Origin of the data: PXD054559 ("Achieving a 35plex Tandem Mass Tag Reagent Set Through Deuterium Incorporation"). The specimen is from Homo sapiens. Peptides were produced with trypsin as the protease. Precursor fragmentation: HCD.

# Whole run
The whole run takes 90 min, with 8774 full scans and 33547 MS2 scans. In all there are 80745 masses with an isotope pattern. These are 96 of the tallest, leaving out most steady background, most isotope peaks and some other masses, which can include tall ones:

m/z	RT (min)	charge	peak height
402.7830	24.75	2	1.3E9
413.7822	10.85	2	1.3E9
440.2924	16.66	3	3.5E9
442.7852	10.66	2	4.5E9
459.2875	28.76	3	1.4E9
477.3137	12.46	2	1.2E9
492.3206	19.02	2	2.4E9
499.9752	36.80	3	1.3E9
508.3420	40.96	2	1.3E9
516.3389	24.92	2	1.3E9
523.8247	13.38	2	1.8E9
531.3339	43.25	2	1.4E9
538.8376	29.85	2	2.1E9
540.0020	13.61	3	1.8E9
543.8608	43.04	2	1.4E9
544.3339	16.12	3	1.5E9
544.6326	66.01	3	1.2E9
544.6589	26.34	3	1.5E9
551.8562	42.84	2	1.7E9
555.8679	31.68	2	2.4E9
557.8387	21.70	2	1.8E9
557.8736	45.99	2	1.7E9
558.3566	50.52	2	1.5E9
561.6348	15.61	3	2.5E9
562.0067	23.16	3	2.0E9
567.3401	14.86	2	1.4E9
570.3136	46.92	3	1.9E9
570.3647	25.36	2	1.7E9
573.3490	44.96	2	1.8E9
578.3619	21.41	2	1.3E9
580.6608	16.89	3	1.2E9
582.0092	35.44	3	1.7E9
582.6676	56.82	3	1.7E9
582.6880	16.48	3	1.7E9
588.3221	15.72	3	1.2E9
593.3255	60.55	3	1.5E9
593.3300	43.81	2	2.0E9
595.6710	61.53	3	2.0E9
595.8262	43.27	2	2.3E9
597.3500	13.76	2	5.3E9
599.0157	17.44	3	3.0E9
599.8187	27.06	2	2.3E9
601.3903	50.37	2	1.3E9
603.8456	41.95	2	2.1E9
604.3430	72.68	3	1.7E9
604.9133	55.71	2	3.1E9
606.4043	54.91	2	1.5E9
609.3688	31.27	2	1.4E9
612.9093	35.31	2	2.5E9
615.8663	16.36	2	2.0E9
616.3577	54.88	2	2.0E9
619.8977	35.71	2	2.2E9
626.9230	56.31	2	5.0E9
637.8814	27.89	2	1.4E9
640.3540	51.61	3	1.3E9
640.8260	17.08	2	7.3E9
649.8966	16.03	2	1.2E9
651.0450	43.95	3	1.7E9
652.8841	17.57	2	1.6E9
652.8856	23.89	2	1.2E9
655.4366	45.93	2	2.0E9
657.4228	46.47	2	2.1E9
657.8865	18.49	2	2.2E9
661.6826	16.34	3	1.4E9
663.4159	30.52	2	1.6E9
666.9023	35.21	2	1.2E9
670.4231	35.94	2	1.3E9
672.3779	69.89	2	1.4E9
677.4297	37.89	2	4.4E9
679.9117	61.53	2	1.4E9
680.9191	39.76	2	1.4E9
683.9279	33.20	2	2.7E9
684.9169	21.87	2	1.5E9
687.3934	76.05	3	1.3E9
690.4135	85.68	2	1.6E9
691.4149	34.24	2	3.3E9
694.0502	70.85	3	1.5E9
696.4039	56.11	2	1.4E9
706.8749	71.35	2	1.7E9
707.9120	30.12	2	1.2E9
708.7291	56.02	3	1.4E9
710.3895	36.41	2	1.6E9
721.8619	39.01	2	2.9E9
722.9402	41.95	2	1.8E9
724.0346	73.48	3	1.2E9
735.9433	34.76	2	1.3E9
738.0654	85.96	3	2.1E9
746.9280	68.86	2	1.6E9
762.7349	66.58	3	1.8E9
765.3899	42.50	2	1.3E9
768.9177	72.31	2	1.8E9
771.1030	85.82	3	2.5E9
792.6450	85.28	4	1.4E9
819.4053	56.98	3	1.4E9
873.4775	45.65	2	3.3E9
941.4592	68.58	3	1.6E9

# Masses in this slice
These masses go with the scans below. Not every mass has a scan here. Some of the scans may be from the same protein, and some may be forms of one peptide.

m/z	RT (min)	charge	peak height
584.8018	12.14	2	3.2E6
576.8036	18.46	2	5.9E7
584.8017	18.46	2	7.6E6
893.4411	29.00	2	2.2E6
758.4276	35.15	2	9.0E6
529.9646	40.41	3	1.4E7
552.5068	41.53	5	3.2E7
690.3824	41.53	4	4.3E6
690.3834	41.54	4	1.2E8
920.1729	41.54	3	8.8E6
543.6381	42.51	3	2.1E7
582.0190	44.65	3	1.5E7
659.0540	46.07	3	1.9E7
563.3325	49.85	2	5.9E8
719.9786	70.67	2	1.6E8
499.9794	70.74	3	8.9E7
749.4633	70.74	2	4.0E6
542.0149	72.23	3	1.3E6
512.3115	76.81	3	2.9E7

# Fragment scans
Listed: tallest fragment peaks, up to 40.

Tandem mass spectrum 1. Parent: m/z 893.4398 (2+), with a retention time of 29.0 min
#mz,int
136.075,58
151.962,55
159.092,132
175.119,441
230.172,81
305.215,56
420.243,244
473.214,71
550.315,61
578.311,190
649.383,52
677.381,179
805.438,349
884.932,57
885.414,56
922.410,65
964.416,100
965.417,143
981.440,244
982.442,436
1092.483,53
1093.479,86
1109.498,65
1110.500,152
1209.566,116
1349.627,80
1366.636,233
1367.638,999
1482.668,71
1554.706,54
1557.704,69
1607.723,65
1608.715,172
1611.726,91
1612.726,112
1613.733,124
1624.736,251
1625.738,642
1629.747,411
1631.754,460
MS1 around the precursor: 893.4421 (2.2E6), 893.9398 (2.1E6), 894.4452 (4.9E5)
Best candidate: [+304.2071]-DGTVQPGSSYWER
Confidence: good, 90%
Protein: Immunoglobulin superfamily member 3 (IGSF3, O75054)
Peak labels: {"Imm-Y": 136.075, "Imm-W": 159.092, "y1": 175.119, "intact tag": 305.215, "b1": 420.243, "y3-17": 473.214, "a3": 550.315, "b3": 578.311, "a4": 649.383, "b4": 677.381, "b5": 805.438, "p-17^2": 884.932, "y8-17": 964.416, "y8": 981.440, "y9-17": 1092.483, "y9": 1109.498, "y12-17": 1349.627, "y12": 1366.636}

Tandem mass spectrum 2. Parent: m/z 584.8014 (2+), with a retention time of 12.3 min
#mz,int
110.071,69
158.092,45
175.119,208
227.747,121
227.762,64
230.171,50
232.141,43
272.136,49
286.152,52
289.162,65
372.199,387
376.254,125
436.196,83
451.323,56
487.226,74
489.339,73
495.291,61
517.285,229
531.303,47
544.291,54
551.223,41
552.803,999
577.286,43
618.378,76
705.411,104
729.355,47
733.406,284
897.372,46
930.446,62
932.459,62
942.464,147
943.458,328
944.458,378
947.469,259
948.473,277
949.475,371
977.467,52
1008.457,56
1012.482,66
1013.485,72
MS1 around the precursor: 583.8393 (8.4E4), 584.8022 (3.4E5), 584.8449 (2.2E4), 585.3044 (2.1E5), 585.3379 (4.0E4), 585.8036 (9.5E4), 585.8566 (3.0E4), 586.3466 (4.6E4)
Best candidate: [+304.2071]-ALEDM[+15.9949]NR
Confidence: firm, 99%
Protein: Zinc finger protein ZPR1 (ZPR1, O75312)
Peak labels: {"y1-17": 158.092, "y1": 175.119, "y2-17": 272.136, "y2": 289.162, "y3-64": 372.199, "b1": 376.254, "y3": 436.196, "y4-64": 487.226, "b2": 489.339, "y4": 551.223, "p-64^2": 552.803, "b3": 618.378, "a4": 705.411, "y6-64": 729.355, "b4": 733.406, "b6-17": 977.467}

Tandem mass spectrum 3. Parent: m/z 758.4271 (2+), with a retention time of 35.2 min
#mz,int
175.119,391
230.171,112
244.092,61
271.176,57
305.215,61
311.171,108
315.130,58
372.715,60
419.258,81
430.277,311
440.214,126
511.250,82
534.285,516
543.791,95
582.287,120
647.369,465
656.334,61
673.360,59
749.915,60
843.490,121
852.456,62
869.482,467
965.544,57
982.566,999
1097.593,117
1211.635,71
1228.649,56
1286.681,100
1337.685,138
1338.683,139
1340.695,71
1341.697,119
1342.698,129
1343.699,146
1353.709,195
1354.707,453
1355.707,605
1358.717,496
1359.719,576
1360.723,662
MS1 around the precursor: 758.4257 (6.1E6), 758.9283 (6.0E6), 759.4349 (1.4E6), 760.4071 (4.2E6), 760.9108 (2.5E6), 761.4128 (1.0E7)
Best candidate: [+304.2071]-NDLPVNEAAIR
Confidence: firm, 99%
Protein: Mitochondrial fission regulator 2 (MTFR2, Q6P444)
Peak labels: {"y1": 175.119, "int(NE)": 244.092, "y2-17": 271.176, "intact tag": 305.215, "int(PVN)": 311.171, "int(NEA)": 315.130, "b1": 419.258, "y4": 430.277, "int(PVNE)": 440.214, "int(PVNEA)": 511.250, "b2": 534.285, "int(PVNEAA)": 582.287, "b3": 647.369, "y6-17": 656.334, "y6": 673.360, "p-17^2": 749.915, "b5": 843.490, "y8-17": 852.456, "y8": 869.482, "y9-17": 965.544, "y9": 982.566, "y10": 1097.593, "b9": 1228.649}

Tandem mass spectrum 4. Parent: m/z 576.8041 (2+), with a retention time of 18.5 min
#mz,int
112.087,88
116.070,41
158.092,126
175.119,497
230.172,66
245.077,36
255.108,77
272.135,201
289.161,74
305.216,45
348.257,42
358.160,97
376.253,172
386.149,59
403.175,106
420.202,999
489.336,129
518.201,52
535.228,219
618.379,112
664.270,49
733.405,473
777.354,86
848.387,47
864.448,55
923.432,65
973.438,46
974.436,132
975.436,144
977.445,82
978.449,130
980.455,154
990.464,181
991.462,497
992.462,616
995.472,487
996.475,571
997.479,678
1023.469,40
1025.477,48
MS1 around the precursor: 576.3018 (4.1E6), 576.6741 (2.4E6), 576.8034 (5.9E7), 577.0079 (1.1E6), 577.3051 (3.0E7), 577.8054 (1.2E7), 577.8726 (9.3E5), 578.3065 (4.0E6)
Against scan 2, this peptide measures about 15.99 Da lighter. The peaks in common include scan 2's b1, b2, b3, b4, y1 and y2. Shifted by that mass: scan 2's y3 to 420.202, y4 to 535.228.
Best candidate: [+304.2071]-ALEDMNR
Confidence: firm, 99%
Protein: Zinc finger protein ZPR1 (ZPR1, O75312)
Peak labels: {"Imm-R-17": 112.087, "y1-17": 158.092, "y1": 175.119, "int(ED)": 245.077, "y2-17": 272.135, "y2": 289.161, "intact tag": 305.216, "a1": 348.257, "int(LED)": 358.160, "b1": 376.253, "y3-17": 403.175, "y3": 420.202, "b2": 489.336, "y4-17": 518.201, "y4": 535.228, "b3": 618.379, "y5": 664.270, "b4": 733.405, "y6": 777.354, "b5": 864.448}

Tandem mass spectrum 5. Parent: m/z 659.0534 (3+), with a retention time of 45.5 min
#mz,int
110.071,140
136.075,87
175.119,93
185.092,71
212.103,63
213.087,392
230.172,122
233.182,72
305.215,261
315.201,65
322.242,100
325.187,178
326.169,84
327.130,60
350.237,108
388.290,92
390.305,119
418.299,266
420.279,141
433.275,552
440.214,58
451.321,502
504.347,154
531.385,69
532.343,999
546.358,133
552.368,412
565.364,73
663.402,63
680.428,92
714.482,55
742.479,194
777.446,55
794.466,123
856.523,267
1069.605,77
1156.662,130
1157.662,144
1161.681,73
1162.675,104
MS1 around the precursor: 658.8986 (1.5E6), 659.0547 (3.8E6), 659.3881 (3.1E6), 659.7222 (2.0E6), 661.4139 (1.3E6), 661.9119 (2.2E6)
Best candidate: [+304.2071]-QVPLNPDLNQTK[+304.2071]
Confidence: firm, 99%
Protein: Polycomb protein SUZ12 (SUZ12, Q15022)
Peak labels: {"int(PD-28)": 185.092, "int(NP)": 212.103, "int(PD)": 213.087, "intact tag": 305.215, "int(PLN)": 325.187, "int(NPD)": 327.130, "b1": 433.275, "int(LNPD)": 440.214, "y1": 451.321, "a2": 504.347, "b2": 532.343, "y2": 552.368, "y3-17": 663.402, "y3": 680.428, "a4": 714.482, "b4": 742.479, "y4-17": 777.446, "y4": 794.466, "b5": 856.523}

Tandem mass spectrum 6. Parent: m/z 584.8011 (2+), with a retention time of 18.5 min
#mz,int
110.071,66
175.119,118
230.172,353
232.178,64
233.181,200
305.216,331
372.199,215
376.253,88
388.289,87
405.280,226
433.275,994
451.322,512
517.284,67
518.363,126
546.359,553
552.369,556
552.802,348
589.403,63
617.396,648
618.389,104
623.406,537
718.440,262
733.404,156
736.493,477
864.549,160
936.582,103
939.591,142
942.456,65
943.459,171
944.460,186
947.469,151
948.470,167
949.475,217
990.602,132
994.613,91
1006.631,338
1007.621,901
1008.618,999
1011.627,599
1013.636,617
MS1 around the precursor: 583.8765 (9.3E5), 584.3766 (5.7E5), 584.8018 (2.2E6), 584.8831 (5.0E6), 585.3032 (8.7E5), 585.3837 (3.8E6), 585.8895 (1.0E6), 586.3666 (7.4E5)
Same precursor as scan 2, but 6 min later. Recurring here: scan 2's b1, b3, b4 and y1.
Best candidate: [+304.2071]-ALEDM[+15.9949]NR
Confidence: good, 85%
Could also be: none of these [speculative, 15%]
Protein: Zinc finger protein ZPR1 (ZPR1, O75312)
Peak labels: {"y1": 175.119, "intact tag": 305.216, "y3-64": 372.199, "b1": 376.253, "p-64^2": 552.802, "b3": 618.389, "b4": 733.404}

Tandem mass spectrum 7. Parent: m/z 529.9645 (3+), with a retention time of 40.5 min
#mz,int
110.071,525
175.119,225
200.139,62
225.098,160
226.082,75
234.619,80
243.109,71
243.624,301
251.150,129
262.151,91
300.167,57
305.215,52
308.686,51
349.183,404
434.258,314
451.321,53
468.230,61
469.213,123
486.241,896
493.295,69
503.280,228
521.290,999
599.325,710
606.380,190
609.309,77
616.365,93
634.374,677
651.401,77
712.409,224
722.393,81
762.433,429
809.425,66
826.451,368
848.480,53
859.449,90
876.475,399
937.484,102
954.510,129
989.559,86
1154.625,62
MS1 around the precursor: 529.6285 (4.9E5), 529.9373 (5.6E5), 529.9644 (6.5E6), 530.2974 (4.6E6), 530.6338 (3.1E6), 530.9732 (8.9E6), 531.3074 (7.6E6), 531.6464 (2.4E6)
Best candidate: [+304.2071]-ESLQNLLHSSR
Confidence: firm, 99%
Protein: Protein FAM91A1 (FAM91A1, Q658Y4)
Peak labels: {"Imm-H": 110.071, "y1": 175.119, "int(HS)": 225.098, "y4-18^2": 234.619, "int(QN)": 243.109, "y4^2": 243.624, "int(LH)": 251.150, "y2": 262.151, "y5^2": 300.167, "intact tag": 305.215, "y3": 349.183, "b1": 434.258, "y4-18": 468.230, "y4-17": 469.213, "y4": 486.241, "a2": 493.295, "b2-18": 503.280, "b2": 521.290, "y5": 599.325, "a3": 606.380, "b3-18": 616.365, "b3": 634.374, "y6": 712.409, "b4": 762.433, "y7-17": 809.425, "y7": 826.451, "a5": 848.480, "b5-17": 859.449, "b5": 876.475, "y8-17": 937.484, "y8": 954.510, "b6": 989.559, "y10": 1154.625}

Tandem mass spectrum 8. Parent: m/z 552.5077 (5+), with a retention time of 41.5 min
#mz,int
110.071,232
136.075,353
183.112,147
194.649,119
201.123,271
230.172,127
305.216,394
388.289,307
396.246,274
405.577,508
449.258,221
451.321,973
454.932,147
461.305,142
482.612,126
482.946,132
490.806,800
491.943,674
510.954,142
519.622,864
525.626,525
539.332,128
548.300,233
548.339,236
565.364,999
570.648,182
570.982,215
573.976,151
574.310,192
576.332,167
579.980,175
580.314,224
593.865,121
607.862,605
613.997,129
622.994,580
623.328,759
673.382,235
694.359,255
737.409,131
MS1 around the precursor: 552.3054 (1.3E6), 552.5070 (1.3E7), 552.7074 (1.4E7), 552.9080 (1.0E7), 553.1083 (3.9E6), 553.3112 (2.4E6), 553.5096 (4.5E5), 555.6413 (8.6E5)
Best candidate: [+304.2071]-AGDK[+304.2071]PHMQTYEVDLNK[+304.2071]
Confidence: firm, 99%
Protein: Succinate dehydrogenase [ubiquinone] iron-sulfur subunit, mitochondrial (SDHB, P21912)
Peak labels: {"Imm-H": 110.071, "Imm-Y": 136.075, "intact tag": 305.216, "b6^3": 405.577, "b7^3": 449.258, "y1": 451.321, "b4^2": 490.806, "b8^3": 491.943, "b9^3": 525.626, "b5^2": 539.332, "b3": 548.300, "y2-17": 548.339, "y2": 565.364, "b10^3": 579.980, "b10^3 isotope": 580.314, "b6^2": 607.862, "b11^3": 622.994, "b11^3 isotope": 623.328, "b7^2": 673.382, "b13^3": 694.359, "b8^2": 737.409}

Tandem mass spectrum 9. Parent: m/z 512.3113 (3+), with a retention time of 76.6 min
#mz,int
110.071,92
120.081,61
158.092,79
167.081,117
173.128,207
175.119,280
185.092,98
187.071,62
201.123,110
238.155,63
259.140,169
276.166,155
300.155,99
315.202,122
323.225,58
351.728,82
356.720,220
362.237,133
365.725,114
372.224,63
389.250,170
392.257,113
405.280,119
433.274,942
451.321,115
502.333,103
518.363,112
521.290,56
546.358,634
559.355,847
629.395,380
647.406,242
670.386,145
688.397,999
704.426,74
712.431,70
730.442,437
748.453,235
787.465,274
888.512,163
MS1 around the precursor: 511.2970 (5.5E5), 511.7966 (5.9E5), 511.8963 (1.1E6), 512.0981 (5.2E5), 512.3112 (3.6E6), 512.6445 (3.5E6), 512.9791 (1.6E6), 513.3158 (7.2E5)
Best candidate: [+304.2071]-GALTTVEGLITR
Confidence: firm, 99%
Protein: Zinc finger protein ZPR1 (ZPR1, O75312)
Peak labels: {"y1-17": 158.092, "int(TV-28)": 173.128, "y1": 175.119, "int(EG)": 187.071, "int(TV)": 201.123, "y2-17": 259.140, "y2": 276.166, "int(EGL)": 300.155, "b1": 362.237, "y3-17": 372.224, "y3": 389.250, "a2": 405.280, "b2": 433.274, "y4": 502.333, "a3": 518.363, "b3": 546.358, "y5": 559.355, "b4-18": 629.395, "b4": 647.406, "y6-18": 670.386, "y6": 688.397, "b5-18": 730.442, "b5": 748.453, "y7": 787.465, "y8": 888.512}

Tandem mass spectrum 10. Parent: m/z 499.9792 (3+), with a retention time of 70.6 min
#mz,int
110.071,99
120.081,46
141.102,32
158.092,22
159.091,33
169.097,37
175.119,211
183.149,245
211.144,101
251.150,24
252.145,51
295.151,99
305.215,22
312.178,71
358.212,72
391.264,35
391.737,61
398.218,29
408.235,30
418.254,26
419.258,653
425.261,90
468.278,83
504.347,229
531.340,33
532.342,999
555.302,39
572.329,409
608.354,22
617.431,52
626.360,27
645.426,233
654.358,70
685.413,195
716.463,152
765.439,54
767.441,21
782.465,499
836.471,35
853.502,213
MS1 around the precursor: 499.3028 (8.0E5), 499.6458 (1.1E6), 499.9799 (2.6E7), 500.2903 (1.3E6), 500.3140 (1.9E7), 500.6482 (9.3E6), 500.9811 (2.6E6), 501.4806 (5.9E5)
Best candidate: [+304.2071]-NLIAPIFLHR
Confidence: firm, 99%
Protein: Polycomb protein SUZ12 (SUZ12, Q15022)
Peak labels: {"Imm-H": 110.071, "Imm-F": 120.081, "int(AP-28)": 141.102, "y1-17": 158.092, "int(AP)": 169.097, "y1": 175.119, "int(PI-28)": 183.149, "int(PI)": 211.144, "int(LH)": 251.150, "y2-17": 295.151, "intact tag": 305.215, "y2": 312.178, "int(PIF)": 358.212, "a1": 391.264, "y6^2": 391.737, "int(FLH)": 398.218, "y3-17": 408.235, "b1": 419.258, "y3": 425.261, "a2": 504.347, "b2": 532.342, "y4-17": 555.302, "y4": 572.329, "int(PIFLH)": 608.354, "a3": 617.431, "b3": 645.426, "y5": 685.413, "b4": 716.463, "y6-17": 765.439, "y6": 782.465, "y7-17": 836.471, "y7": 853.502}

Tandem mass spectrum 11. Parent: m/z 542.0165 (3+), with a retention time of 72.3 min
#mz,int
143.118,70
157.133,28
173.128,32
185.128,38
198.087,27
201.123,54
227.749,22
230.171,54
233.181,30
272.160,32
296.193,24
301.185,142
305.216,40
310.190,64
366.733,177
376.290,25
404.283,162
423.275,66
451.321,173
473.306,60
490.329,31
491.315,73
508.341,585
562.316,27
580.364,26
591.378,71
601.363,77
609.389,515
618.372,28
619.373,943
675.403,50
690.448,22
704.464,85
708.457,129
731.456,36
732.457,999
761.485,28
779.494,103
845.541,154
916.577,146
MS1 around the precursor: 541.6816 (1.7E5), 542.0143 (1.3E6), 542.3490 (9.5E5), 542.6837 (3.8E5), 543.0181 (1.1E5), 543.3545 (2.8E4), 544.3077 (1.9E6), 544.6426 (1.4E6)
Best candidate: [+304.2071]-VSQLLAVTGK[+304.2071]
Confidence: firm, 99%
Protein: Core-binding factor subunit beta (CBFB, Q13951)
Peak labels: {"int(LA-28)": 157.133, "int(VT-28)": 173.128, "int(LA)": 185.128, "int(VT)": 201.123, "int(AVT)": 272.160, "y3-18^2": 296.193, "intact tag": 305.216, "a1": 376.290, "b1": 404.283, "y1": 451.321, "b2-18": 473.306, "y2-18": 490.329, "b2": 491.315, "y2": 508.341, "a3": 591.378, "b3-18": 601.363, "y3": 609.389, "b3": 619.373, "y4-18": 690.448, "a4": 704.464, "y4": 708.457, "b4": 732.457, "y5-18": 761.485, "y5": 779.494, "b5": 845.541, "b6": 916.577}

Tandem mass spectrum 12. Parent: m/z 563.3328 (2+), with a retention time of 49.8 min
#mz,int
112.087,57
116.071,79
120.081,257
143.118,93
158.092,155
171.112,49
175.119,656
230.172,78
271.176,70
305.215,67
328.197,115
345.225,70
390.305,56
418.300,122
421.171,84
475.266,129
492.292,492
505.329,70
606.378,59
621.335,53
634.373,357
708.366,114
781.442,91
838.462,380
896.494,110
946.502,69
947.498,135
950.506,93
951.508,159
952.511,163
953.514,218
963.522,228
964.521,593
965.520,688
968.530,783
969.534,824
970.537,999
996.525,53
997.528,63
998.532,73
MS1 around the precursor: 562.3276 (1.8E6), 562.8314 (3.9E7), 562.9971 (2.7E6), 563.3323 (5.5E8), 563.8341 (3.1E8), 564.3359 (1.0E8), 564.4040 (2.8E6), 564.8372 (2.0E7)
Best candidate: [+304.2071]-LSEFGIR
Confidence: firm, 99%
Protein: SUMO-activating enzyme subunit 2 (UBA2, Q9UBT2)
Peak labels: {"Imm-R-17": 112.087, "Imm-F": 120.081, "y1-17": 158.092, "y1": 175.119, "y2-17": 271.176, "intact tag": 305.215, "y3-17": 328.197, "y3": 345.225, "a1": 390.305, "b1": 418.300, "int(SEFG)": 421.171, "y4-17": 475.266, "y4": 492.292, "b2": 505.329, "a3": 606.378, "y5": 621.335, "b3": 634.373, "y6": 708.366, "b4": 781.442, "b5": 838.462}

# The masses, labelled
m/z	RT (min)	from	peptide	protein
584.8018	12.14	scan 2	[+304.2071]-ALEDM[+15.9949]NR	ZPR1
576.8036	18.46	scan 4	[+304.2071]-ALEDMNR	ZPR1
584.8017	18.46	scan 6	[+304.2071]-ALEDM[+15.9949]NR	ZPR1
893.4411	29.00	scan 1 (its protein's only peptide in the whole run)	[+304.2071]-DGTVQPGSSYWER	IGSF3 (rests on one peptide)
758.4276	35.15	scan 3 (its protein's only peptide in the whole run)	[+304.2071]-NDLPVNEAAIR	MTFR2 (rests on one peptide)
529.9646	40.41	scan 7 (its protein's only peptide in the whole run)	[+304.2071]-ESLQNLLHSSR	FAM91A1 (rests on one peptide)
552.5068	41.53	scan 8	[+304.2071]-AGDK[+304.2071]PHMQTYEVDLNK[+304.2071]	SDHB
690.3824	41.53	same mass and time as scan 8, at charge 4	[+304.2071]-AGDK[+304.2071]PHMQTYEVDLNK[+304.2071]	SDHB
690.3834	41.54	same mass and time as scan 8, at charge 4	[+304.2071]-AGDK[+304.2071]PHMQTYEVDLNK[+304.2071]	SDHB
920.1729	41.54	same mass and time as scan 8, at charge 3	[+304.2071]-AGDK[+304.2071]PHMQTYEVDLNK[+304.2071]	SDHB
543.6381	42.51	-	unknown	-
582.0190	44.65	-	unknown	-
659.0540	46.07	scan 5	[+304.2071]-QVPLNPDLNQTK[+304.2071]	SUZ12
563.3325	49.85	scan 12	[+304.2071]-LSEFGIR	UBA2
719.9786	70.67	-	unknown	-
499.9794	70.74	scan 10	[+304.2071]-NLIAPIFLHR	SUZ12
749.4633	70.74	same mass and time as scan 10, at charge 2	[+304.2071]-NLIAPIFLHR	SUZ12
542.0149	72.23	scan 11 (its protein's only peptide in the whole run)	[+304.2071]-VSQLLAVTGK[+304.2071]	CBFB (rests on one peptide)
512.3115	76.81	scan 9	[+304.2071]-GALTTVEGLITR	ZPR1

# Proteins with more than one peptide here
- Scans 2, 4, 6 and 9: 2 peptides of Zinc finger protein ZPR1 (ZPR1, O75312). These scans cover residues 109-115 and 141-152 of its 459 residues.
- Scans 5 and 10: 2 peptides of Polycomb protein SUZ12 (SUZ12, Q15022). These scans cover residues 104-113 and 212-223 of its 739 residues.